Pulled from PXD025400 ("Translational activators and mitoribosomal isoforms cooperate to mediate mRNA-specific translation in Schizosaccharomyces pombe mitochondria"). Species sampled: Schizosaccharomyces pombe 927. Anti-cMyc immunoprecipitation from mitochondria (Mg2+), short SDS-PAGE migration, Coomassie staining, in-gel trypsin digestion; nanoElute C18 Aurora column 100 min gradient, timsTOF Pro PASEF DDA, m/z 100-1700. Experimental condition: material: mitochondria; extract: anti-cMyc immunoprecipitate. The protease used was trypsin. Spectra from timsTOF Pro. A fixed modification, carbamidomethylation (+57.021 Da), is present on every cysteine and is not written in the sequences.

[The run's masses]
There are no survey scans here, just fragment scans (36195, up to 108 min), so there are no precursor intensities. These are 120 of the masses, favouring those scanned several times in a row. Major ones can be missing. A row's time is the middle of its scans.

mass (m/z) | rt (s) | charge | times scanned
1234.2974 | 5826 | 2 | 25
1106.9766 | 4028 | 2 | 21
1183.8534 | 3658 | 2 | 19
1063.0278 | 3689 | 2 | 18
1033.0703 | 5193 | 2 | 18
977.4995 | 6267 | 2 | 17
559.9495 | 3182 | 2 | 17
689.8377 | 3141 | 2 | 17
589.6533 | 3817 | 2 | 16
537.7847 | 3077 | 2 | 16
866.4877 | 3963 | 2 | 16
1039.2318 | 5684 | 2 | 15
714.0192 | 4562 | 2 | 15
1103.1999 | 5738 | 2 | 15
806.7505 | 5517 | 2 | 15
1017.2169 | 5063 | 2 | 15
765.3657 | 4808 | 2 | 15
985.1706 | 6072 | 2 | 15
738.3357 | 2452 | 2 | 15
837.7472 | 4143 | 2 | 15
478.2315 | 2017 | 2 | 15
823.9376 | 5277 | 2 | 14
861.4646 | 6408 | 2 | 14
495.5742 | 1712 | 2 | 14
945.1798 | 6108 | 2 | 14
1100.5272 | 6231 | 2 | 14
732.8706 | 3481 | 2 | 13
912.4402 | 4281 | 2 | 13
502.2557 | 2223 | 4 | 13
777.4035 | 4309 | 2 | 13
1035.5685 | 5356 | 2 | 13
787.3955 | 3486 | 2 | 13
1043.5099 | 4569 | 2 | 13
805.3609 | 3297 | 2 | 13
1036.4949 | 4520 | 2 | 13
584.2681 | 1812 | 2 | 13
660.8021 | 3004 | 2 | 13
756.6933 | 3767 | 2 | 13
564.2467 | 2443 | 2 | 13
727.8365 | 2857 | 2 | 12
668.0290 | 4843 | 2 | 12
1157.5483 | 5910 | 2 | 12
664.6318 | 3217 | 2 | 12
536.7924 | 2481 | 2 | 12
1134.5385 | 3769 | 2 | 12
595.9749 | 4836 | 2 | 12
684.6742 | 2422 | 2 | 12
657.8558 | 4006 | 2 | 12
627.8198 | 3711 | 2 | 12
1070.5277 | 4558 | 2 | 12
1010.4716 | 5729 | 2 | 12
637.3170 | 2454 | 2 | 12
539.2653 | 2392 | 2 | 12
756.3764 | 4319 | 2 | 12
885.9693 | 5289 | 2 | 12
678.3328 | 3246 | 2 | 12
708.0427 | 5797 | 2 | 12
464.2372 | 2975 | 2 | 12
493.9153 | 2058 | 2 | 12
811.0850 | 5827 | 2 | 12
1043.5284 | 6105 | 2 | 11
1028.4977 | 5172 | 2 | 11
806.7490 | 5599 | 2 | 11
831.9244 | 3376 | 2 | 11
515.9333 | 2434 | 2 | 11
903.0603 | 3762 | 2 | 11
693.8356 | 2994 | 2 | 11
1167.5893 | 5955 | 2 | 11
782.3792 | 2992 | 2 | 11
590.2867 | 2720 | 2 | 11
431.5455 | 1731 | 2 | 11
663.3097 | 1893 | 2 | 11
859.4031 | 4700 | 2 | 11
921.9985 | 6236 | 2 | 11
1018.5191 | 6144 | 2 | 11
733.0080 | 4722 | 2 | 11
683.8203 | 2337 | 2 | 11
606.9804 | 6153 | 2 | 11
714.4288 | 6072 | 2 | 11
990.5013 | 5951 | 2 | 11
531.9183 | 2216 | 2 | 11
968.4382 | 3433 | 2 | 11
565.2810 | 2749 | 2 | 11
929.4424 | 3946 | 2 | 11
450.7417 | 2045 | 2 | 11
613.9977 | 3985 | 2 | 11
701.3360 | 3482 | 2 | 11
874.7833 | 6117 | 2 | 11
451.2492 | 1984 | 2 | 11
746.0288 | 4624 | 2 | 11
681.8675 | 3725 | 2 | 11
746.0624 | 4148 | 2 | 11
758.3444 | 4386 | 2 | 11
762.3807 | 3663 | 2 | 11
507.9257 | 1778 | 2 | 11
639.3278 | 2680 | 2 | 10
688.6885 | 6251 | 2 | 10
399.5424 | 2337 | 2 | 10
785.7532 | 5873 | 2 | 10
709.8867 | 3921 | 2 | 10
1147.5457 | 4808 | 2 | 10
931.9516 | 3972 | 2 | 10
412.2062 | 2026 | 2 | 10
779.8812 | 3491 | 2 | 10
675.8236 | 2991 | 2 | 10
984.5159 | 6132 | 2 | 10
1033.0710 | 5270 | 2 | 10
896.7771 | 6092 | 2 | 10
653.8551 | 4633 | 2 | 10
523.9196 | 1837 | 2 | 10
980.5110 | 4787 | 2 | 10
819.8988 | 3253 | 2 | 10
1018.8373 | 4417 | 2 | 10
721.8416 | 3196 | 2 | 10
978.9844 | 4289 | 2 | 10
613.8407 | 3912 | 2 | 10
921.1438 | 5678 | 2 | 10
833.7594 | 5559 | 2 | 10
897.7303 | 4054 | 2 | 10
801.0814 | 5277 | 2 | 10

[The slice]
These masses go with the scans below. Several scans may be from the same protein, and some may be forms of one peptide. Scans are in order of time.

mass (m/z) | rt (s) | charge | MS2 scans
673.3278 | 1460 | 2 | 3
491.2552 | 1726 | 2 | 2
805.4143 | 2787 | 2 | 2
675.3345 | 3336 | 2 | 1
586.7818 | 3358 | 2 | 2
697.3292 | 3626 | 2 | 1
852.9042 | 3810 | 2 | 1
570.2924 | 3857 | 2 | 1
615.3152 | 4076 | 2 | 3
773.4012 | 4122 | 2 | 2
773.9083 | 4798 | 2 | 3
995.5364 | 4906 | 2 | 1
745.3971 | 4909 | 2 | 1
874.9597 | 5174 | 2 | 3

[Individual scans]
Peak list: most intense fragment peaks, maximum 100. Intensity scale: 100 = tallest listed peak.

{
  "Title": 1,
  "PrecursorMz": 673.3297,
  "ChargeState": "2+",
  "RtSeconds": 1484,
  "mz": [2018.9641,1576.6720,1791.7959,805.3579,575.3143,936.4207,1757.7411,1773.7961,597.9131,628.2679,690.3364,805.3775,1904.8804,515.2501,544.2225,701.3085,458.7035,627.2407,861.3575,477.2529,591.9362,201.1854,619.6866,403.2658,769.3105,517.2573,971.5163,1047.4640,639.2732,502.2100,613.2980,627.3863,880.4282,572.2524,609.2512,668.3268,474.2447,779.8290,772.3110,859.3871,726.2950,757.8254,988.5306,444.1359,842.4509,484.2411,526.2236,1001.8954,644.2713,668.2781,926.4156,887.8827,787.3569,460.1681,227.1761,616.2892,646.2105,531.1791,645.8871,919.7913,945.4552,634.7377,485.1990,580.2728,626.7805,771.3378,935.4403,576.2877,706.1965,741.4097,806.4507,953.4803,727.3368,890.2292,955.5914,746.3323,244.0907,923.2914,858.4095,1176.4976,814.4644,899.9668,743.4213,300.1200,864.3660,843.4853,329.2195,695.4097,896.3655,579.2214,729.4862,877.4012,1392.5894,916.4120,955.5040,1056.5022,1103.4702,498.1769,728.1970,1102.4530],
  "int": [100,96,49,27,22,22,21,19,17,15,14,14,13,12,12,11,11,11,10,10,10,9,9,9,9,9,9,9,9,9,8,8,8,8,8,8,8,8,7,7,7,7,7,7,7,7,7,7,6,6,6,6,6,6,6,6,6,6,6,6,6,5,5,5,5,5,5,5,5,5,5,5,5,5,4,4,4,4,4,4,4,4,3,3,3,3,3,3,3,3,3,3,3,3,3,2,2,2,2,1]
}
Hits: unknown

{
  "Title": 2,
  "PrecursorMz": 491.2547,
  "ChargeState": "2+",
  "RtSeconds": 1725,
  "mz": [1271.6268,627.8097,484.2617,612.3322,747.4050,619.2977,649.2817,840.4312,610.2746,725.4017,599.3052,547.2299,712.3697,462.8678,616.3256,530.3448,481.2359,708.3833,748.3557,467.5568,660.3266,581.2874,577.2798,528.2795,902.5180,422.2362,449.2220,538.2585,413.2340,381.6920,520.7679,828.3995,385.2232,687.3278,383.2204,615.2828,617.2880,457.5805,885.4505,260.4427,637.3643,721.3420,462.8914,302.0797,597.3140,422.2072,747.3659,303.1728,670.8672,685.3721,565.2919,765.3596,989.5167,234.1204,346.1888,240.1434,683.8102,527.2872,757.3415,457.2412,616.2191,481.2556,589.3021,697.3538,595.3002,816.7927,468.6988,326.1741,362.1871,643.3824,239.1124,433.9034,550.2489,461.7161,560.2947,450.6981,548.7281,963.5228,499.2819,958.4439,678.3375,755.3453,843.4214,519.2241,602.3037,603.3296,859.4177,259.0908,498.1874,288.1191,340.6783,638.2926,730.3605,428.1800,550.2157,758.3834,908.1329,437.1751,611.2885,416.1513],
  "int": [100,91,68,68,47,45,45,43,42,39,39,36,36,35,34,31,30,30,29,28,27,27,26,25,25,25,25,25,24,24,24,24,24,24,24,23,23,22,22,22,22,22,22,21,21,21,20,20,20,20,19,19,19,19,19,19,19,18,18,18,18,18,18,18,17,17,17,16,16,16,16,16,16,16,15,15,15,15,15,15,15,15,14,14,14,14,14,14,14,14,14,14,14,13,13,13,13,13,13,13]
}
Hits:
* YADSLKER (30%)
Fragment matches: 437.1751: b4, 550.2489: b5, 660.3266: b6-H2O, 678.3375: b6, 730.3605: y6-NH3, 747.4050: y6

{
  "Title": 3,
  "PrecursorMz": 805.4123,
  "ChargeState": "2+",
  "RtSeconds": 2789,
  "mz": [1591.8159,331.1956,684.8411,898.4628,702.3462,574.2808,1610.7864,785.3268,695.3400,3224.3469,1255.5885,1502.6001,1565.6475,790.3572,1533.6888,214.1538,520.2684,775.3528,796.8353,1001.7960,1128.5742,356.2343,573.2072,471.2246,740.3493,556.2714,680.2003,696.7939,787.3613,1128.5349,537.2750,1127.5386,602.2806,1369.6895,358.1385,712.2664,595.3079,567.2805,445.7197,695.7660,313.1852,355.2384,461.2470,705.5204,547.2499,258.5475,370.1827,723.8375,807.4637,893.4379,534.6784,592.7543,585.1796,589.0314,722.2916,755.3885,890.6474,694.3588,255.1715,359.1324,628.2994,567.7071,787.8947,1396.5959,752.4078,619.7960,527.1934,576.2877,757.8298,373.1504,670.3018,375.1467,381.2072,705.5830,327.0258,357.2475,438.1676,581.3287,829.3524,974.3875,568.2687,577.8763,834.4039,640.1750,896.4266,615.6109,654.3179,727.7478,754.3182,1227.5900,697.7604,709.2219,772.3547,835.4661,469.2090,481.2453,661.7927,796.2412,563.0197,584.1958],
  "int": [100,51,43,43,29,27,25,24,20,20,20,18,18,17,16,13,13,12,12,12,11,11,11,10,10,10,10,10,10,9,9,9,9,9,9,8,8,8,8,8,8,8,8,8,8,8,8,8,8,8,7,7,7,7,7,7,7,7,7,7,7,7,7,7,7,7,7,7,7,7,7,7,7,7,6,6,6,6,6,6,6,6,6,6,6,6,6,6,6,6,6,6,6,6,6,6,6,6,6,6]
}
Hits:
* QIIQNDPVQNEPSK (99%)
Fragment matches: 214.1538: a2, 313.1852: y3-H2O, 331.1956: y3, 355.2384: b3, 358.1385: internal QND, 556.2714: y5-H2O, 568.2687: internal PVQNE, 574.2808: y5, 619.7960: y11-NH3++, 628.2994: y11++, 684.8411: y12++, 694.3588: b6-H2O, 695.3400: b6-NH3, 702.3462: y6, 898.4628: y8, 1127.5386: y10, 1128.5349: y10 isotope, 1255.5885: y11

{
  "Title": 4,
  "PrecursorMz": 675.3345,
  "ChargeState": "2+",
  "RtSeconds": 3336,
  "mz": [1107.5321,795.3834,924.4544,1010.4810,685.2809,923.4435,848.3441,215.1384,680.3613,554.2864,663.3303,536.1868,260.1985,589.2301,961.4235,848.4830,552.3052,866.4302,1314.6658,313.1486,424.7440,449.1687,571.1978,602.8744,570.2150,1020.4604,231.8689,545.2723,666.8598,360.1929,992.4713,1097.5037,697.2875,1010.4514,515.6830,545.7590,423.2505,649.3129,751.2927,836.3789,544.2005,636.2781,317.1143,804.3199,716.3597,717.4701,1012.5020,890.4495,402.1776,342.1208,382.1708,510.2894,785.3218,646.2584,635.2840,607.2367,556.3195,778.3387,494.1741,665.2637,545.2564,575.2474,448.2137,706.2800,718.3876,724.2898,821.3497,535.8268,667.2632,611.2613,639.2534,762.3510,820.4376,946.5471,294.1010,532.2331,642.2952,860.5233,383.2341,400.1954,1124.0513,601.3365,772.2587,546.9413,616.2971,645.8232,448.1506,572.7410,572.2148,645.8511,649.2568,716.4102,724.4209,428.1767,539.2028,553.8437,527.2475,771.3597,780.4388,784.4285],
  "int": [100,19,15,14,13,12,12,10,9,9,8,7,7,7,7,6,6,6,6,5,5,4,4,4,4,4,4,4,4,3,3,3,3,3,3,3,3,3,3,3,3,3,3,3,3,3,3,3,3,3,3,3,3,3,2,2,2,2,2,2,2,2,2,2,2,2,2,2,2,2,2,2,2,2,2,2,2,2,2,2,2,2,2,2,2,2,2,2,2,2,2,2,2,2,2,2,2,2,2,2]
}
Hits:
* ELPSGADQEYLK (99%)
Fragment matches: 215.1384: a2, 260.1985: y2, 313.1486: internal PSGA, 428.1767: internal PSGAD, 545.2564: y10-H2O++, 545.7590: y10-NH3++, 552.3052: y4, 663.3303: y5-NH3, 680.3613: y5, 795.3834: y6, 866.4302: y7, 923.4435: y8, 992.4713: y9-H2O, 1010.4810: y9, 1107.5321: y10

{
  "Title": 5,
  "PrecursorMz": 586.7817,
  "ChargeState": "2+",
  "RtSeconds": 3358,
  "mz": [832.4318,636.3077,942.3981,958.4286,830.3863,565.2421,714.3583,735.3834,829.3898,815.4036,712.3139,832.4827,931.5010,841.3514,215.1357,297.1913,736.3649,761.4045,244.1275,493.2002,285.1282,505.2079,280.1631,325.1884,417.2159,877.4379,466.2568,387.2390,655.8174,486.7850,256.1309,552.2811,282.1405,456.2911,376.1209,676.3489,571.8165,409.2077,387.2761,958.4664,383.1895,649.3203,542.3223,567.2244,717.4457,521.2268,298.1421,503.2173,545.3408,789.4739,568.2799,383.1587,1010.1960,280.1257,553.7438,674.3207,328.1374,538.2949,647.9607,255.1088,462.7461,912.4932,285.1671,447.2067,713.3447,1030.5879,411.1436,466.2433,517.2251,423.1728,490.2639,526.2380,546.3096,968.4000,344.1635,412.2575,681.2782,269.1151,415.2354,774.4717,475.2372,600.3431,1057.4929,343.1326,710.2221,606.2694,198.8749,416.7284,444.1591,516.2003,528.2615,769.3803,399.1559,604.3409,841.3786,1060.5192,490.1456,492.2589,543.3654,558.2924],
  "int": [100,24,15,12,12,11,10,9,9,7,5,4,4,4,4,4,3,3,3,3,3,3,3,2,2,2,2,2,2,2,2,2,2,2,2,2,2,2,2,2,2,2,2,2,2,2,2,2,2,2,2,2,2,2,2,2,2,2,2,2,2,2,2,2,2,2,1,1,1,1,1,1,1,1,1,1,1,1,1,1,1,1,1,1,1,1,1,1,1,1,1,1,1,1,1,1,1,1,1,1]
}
Hits:
* TLEDFTYQR (90%)
Fragment matches: 215.1357: b2, 285.1671: y2-H2O, 466.2433: y3, 606.2694: b5, 714.3583: y5, 829.3898: y6, 958.4286: y7
Apparently also in the isolation window: MVTEFGMSDR, 2+, precursor 586.76. Ions: 565.2421: y5, 712.3139: y6, 841.3514: y7, 942.3981: y8

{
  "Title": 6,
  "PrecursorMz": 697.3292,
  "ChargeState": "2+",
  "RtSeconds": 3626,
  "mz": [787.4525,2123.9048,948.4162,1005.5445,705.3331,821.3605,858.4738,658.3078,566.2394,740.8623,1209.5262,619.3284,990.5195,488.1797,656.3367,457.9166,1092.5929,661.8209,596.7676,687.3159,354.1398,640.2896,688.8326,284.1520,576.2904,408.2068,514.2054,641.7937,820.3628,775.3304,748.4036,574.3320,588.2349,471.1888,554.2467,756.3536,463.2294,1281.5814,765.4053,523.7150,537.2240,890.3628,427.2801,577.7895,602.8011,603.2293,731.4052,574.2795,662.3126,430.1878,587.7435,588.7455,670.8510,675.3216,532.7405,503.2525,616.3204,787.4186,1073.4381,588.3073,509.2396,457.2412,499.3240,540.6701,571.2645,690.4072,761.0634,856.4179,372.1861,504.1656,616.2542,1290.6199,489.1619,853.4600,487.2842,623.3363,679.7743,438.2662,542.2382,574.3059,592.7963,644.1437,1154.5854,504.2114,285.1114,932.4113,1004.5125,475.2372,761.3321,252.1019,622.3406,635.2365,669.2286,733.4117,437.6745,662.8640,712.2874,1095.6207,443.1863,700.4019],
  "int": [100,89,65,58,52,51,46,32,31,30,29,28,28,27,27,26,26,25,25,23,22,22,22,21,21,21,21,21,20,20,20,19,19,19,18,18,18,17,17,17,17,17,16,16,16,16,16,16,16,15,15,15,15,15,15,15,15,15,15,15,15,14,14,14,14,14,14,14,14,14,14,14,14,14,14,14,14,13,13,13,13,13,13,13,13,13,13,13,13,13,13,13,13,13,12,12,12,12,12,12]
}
Hits:
* LAFNQDENWTR (90%)
Fragment matches: 574.3059: b5, 576.2904: y4, 687.3159: y5-H2O, 705.3331: y5, 820.3628: y6, 932.4113: b8, 948.4162: y7, 1209.5262: y9

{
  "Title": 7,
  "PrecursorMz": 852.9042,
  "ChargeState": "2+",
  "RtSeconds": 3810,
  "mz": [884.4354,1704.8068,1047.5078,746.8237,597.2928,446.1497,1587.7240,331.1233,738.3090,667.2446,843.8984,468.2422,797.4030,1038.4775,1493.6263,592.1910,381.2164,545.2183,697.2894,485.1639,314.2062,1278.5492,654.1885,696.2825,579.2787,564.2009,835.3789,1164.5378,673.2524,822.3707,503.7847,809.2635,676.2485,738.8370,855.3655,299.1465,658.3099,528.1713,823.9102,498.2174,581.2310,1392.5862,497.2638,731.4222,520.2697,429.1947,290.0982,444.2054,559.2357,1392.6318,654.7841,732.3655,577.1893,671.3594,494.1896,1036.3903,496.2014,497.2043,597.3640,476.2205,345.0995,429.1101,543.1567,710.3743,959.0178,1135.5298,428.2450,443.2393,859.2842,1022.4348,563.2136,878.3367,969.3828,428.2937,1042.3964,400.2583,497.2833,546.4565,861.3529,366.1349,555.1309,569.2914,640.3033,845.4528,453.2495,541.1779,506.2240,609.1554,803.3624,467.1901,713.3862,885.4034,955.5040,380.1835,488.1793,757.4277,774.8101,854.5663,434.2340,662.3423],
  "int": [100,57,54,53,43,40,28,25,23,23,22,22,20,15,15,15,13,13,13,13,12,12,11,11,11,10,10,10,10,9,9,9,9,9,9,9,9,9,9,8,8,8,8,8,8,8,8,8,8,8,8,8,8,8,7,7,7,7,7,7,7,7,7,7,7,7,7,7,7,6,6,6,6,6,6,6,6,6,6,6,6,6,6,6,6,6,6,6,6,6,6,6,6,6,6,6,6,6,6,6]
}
Hits:
* VITNDDYSSIESYAK (99%)
Fragment matches: 314.2062: b3, 331.1233: internal TND, 381.2164: y3, 400.2583: a4, 428.2450: b4, 444.2054: internal ITND, 446.1497: internal TNDD, 468.2422: y4, 579.2787: y5-H2O, 597.2928: y5, 640.3033: b6-H2O, 658.3099: b6, 710.3743: y6, 738.3090: y13-NH3++, 746.8237: y13++, 797.4030: y7, 803.3624: y14++, 843.8984: p-H2O++, 884.4354: y8, 1047.5078: y9, 1587.7240: y14-H2O

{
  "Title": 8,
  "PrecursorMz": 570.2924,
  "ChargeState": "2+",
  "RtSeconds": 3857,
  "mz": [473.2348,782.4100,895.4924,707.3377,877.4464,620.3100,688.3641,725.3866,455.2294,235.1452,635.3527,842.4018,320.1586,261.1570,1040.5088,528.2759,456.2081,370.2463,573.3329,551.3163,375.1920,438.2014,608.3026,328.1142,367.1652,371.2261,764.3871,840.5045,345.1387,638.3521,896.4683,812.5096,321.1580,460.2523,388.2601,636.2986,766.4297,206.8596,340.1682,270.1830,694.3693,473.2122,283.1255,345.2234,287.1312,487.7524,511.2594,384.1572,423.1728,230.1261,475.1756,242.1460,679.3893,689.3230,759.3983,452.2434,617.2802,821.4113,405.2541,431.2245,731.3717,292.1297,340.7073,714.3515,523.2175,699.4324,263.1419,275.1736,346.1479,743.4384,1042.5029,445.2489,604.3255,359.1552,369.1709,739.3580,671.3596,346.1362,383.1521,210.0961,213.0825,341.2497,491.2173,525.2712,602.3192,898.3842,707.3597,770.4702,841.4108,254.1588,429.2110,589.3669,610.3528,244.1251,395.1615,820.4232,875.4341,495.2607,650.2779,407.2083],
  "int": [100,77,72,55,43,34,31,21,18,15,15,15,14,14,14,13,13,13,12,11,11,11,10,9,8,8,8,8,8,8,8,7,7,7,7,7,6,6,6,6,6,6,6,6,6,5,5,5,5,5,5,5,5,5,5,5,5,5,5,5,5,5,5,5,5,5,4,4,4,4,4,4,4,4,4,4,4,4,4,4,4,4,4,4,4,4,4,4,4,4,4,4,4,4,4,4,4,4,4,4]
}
Hits:
* VYGISFPDNK (99%)
Fragment matches: 235.1452: a2, 244.1251: y2-NH3, 261.1570: y2, 263.1419: b2, 320.1586: b3, 359.1552: y3-NH3, 445.2489: internal ISFP, 455.2294: y4-H2O, 456.2081: y4-NH3, 473.2348: y4, 620.3100: y5, 689.3230: y6-H2O, 707.3377: y6, 764.3871: b7, 820.4232: y7, 877.4464: y8, 1040.5088: y9

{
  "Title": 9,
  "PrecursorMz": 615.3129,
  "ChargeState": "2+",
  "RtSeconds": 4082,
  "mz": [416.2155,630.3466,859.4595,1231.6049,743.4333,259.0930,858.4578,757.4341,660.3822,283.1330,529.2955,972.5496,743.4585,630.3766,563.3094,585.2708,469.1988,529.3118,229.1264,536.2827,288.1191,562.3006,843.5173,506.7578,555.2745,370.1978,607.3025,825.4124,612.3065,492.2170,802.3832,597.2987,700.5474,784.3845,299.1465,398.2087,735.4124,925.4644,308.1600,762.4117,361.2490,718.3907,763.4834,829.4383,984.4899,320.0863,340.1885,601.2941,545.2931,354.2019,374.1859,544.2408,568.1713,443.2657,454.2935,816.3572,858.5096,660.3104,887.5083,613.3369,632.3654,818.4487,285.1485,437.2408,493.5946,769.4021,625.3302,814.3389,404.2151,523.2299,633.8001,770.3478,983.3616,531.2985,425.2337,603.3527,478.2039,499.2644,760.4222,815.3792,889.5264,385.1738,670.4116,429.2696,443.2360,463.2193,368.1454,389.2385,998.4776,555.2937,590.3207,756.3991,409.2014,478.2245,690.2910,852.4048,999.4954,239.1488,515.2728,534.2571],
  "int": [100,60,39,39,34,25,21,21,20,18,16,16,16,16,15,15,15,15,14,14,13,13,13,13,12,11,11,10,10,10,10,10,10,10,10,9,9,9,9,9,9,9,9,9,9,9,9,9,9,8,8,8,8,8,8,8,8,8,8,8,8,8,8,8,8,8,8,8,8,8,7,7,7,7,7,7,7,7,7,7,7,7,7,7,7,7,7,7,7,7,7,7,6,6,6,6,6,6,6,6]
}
Hits:
* EEIDITLPDGK (99%)
Fragment matches: 259.0930: b2, 398.2087: y4-H2O, 416.2155: y4, 469.1988: b4-H2O, 529.2955: y5, 630.3466: y6, 743.4333: y7, 858.4578: y8

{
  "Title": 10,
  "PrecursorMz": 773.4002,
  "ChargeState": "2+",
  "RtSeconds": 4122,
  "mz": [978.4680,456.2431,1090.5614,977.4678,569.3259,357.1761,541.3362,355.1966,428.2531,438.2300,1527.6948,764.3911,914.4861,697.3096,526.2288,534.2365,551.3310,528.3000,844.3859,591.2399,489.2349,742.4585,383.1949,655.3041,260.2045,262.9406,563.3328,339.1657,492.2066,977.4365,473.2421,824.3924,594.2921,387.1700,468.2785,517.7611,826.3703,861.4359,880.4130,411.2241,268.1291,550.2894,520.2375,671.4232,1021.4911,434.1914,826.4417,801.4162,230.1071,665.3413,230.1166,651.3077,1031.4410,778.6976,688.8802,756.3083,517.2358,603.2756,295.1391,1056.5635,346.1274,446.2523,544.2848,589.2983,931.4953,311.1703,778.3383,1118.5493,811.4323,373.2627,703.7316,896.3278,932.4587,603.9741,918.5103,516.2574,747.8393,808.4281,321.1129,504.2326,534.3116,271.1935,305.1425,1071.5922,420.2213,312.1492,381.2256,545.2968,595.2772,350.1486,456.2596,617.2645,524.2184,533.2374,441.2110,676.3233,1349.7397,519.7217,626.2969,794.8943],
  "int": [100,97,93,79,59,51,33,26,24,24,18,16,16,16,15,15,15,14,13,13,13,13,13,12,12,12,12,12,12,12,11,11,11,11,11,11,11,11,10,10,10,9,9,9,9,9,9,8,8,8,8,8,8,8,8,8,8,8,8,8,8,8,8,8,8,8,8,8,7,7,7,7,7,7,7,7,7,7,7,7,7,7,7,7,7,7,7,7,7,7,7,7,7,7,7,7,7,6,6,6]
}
Hits:
* TPSAVLPYAIENDR (90%)
Fragment matches: 268.1291: b3-H2O, 339.1657: b4-H2O, 355.1966: internal PSAV, 357.1761: b4, 438.2300: b5-H2O, 456.2431: b5, 468.2785: internal PSAVL, 489.2349: y8++, 533.2374: y4, 541.3362: a6, 569.3259: b6, 665.3413: y12-H2O++, 764.3911: p-H2O++, 811.4323: b8-H2O, 880.4130: y7, 977.4678: y8, 1090.5614: y9

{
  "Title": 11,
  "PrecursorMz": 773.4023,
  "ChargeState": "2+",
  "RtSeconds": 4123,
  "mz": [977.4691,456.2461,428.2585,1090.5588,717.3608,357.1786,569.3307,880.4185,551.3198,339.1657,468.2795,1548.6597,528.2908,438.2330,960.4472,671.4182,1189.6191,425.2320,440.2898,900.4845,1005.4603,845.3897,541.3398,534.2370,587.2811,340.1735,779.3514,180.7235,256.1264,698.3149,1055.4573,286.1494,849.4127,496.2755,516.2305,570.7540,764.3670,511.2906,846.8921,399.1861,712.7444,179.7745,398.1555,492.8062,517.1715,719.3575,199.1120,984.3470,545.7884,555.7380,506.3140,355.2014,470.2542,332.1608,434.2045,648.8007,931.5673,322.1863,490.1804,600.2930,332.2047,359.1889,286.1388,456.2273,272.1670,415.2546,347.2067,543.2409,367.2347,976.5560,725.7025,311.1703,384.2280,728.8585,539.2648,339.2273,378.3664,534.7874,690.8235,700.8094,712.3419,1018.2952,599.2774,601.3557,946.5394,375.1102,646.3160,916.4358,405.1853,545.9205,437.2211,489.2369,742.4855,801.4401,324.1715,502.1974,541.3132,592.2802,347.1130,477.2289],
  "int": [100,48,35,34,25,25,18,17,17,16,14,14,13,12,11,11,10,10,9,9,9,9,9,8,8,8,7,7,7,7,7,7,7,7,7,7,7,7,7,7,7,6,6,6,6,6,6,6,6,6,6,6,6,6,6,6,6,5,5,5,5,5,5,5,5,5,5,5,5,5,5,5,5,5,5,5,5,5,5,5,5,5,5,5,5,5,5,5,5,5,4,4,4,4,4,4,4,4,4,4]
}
The same precursor as scan 10 and at about the same time. The peaks in common include that scan's b4, b5, b6, y7, y8, y8++ and y9.
Hits:
* TPSAVLPYAIENDR (99%)
Fragment matches: 286.1388: b3, 332.1608: internal PYA, 339.1657: b4-H2O, 355.2014: internal PSAV, 357.1786: b4, 438.2330: b5-H2O, 456.2461: b5, 468.2795: internal PSAVL, 489.2369: y8++, 541.3398: a6, 545.7884: y9++, 551.3198: b6-H2O, 569.3307: b6, 646.3160: y5, 717.3608: y6, 880.4185: y7, 900.4845: b9, 960.4472: y8-NH3, 977.4691: y8, 1090.5588: y9, 1189.6191: y10

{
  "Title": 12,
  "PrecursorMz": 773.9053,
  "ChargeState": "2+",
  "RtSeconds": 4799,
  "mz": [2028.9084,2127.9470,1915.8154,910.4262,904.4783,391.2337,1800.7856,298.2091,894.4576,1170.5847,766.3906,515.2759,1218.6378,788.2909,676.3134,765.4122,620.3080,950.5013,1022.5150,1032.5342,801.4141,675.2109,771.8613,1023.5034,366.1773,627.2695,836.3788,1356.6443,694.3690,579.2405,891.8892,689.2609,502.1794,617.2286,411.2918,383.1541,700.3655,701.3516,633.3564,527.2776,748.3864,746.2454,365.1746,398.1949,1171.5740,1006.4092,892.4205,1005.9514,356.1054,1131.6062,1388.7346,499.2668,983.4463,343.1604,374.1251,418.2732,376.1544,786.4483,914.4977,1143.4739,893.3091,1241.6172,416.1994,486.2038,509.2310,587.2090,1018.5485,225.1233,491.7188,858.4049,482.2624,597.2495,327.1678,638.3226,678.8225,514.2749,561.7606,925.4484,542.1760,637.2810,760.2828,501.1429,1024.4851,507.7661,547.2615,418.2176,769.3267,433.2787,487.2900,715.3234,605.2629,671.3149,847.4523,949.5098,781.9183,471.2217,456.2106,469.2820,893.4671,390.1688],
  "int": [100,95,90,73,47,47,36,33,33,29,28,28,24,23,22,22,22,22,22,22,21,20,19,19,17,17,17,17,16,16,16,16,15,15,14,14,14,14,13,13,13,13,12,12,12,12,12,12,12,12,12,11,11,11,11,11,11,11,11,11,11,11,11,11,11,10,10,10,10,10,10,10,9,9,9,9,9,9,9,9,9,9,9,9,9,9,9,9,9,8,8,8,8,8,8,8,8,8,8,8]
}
Hits:
* GASLSVQGVDELPFK (90%)
Fragment matches: 391.2337: y3, 487.2900: y4-NH3, 507.7661: y9-H2O++, 515.2759: b6, 633.3564: y5, 700.3655: b8, 748.3864: y6, 847.4523: y7, 904.4783: y8, 1032.5342: y9, 1131.6062: y10, 1218.6378: y11

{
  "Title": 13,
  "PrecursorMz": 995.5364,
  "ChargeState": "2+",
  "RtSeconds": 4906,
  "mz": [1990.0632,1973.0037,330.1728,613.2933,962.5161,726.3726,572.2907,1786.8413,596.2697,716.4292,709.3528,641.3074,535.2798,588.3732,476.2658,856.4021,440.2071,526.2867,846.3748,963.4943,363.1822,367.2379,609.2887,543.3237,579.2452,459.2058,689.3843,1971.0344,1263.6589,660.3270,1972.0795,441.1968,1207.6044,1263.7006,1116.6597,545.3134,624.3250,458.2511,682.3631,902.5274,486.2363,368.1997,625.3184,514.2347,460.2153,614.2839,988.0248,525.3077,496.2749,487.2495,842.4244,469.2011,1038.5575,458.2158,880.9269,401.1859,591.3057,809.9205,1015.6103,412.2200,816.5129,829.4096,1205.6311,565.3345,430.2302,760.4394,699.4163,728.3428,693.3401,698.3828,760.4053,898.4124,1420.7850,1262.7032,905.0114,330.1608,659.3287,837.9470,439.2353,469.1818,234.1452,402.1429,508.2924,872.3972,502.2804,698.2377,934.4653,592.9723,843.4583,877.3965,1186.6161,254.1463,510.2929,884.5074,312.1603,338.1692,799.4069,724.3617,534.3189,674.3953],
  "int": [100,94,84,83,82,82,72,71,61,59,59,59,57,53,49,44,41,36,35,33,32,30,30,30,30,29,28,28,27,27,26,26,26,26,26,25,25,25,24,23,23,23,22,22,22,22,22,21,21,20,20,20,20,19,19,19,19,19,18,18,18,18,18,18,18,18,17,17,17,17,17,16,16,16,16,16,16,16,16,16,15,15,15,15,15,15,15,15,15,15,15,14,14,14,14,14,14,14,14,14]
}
Hits:
* ELSELSSQTLSVQSQLLK (99%)
Fragment matches: 330.1608: b3, 441.1968: b4-H2O, 459.2058: b4, 572.2907: b5, 588.3732: y5, 641.3074: b6-H2O, 659.3287: b6, 716.4292: y6, 728.3428: b7-H2O, 856.4021: b8-H2O, 884.5074: y8-H2O, 902.5274: y8, 1015.6103: y9, 1116.6597: y10, 1990.0632: p

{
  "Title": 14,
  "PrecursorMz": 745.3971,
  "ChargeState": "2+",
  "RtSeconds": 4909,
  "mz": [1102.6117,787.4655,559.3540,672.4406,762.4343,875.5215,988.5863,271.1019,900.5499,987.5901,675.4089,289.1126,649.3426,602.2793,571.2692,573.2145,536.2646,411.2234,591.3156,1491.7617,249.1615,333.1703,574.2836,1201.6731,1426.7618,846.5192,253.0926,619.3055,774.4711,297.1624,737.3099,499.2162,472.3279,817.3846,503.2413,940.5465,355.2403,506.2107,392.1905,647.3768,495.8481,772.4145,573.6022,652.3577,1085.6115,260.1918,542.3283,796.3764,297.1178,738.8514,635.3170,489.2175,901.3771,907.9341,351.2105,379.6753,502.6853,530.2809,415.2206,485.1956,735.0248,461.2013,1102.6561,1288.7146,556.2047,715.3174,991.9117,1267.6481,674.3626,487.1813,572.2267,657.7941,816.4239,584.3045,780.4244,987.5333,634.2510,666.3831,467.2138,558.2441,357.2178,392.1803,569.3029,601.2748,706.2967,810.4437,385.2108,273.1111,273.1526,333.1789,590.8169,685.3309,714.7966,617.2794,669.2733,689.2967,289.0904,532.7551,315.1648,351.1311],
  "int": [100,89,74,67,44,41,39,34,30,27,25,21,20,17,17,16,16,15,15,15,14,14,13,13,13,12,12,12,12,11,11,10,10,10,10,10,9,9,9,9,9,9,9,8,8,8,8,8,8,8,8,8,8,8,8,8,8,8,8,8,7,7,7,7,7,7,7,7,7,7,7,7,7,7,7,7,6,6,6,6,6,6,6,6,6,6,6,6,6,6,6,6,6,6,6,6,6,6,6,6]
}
Hits:
* NSSVDSLDISLLAR (99%)
Fragment matches: 271.1019: b3-H2O, 289.1126: b3, 415.2206: internal VDSL, 472.3279: y4, 485.1956: b5-H2O, 542.3283: y5-NH3, 559.3540: y5, 572.2267: b6-H2O, 573.2145: b6-NH3, 672.4406: y6, 787.4655: y7, 900.5499: y8, 987.5901: y9, 1102.6117: y10, 1201.6731: y11, 1288.7146: y12

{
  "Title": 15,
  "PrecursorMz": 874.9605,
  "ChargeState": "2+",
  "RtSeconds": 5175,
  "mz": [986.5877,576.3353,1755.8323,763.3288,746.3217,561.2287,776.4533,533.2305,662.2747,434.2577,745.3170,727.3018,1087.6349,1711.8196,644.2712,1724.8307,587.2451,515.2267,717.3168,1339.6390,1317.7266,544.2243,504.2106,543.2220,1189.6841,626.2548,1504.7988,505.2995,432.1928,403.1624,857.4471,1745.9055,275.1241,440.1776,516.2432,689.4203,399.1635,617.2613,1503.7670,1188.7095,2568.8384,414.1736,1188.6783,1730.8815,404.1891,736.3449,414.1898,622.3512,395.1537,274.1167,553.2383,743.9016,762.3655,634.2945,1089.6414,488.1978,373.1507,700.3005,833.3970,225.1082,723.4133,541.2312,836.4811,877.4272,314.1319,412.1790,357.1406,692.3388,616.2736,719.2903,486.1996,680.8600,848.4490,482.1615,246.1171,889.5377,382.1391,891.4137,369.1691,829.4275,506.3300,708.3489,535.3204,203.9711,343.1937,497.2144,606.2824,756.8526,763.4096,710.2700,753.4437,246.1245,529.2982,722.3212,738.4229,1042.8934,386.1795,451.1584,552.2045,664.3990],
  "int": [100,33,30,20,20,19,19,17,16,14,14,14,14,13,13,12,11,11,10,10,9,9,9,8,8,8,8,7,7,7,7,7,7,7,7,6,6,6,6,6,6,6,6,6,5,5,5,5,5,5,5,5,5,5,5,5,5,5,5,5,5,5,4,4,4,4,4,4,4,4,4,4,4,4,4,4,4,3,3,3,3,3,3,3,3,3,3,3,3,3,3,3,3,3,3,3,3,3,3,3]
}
Hits:
* GTSWETTPISIAASISK (99%)
Fragment matches: 246.1245: internal SW-CO, 274.1167: internal SW, 403.1624: internal SWE, 414.1736: b4-H2O, 432.1928: b4, 434.2577: y4, 504.2106: internal TSWE, 505.2995: y5, 535.3204: y11-H2O++, 543.2220: b5-H2O, 561.2287: b5, 576.3353: y6, 644.2712: b6-H2O, 662.2747: b6, 689.4203: y7, 743.9016: y14-NH3++, 745.3170: b7-H2O, 763.3288: b7, 776.4533: y8, 889.5377: y9, 986.5877: y10, 1087.6349: y11, 1188.6783: y12, 1189.6841: y12 isotope, 1317.7266: y13

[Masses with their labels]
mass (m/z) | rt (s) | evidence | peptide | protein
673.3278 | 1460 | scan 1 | unknown | -
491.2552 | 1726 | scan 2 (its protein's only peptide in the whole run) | YADSLKER (only a guess) | thi5, if the peptide is right (rests on one peptide)
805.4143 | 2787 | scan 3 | QIIQNDPVQNEPSK | ies6
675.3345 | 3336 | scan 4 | ELPSGADQEYLK | ies6
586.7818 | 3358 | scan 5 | TLEDFTYQR | cog6
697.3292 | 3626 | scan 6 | LAFNQDENWTR | atg6
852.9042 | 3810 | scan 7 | VITNDDYSSIESYAK | ths1
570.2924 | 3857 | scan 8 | VYGISFPDNK | ths1
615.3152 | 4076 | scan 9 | EEIDITLPDGK | ths1
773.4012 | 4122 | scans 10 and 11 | TPSAVLPYAIENDR | atg6
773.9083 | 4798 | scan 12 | GASLSVQGVDELPFK | cog6
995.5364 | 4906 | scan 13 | ELSELSSQTLSVQSQLLK | cog6
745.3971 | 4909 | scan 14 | NSSVDSLDISLLAR | ies6
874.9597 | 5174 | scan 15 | GTSWETTPISIAASISK | ths1

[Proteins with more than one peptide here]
- Scans 3, 4 and 14: 3 peptides of Chromatin-remodeling complex subunit ies6 (ies6, Q9UTE8). These scans cover residues 4-17, 36-49 and 97-108 of its 117 residues.
- Scans 5, 12 and 13: 3 peptides of Conserved oligomeric Golgi complex subunit 6 (cog6, O94677). These scans cover residues 81-98, 408-416 and 460-474 of its 675 residues.
- Scans 6, 10 and 11: 2 peptides of Vacuolar protein sorting-associated protein atg6 (atg6, P87117). These scans cover residues 408-421 and 429-439 of its 464 residues.
- Scans 7, 8, 9 and 15: 4 peptides of Threonine--tRNA ligase, cytoplasmic (ths1, P87144). These scans cover residues 47-57, 61-77, 160-174 and 265-274 of its 703 residues.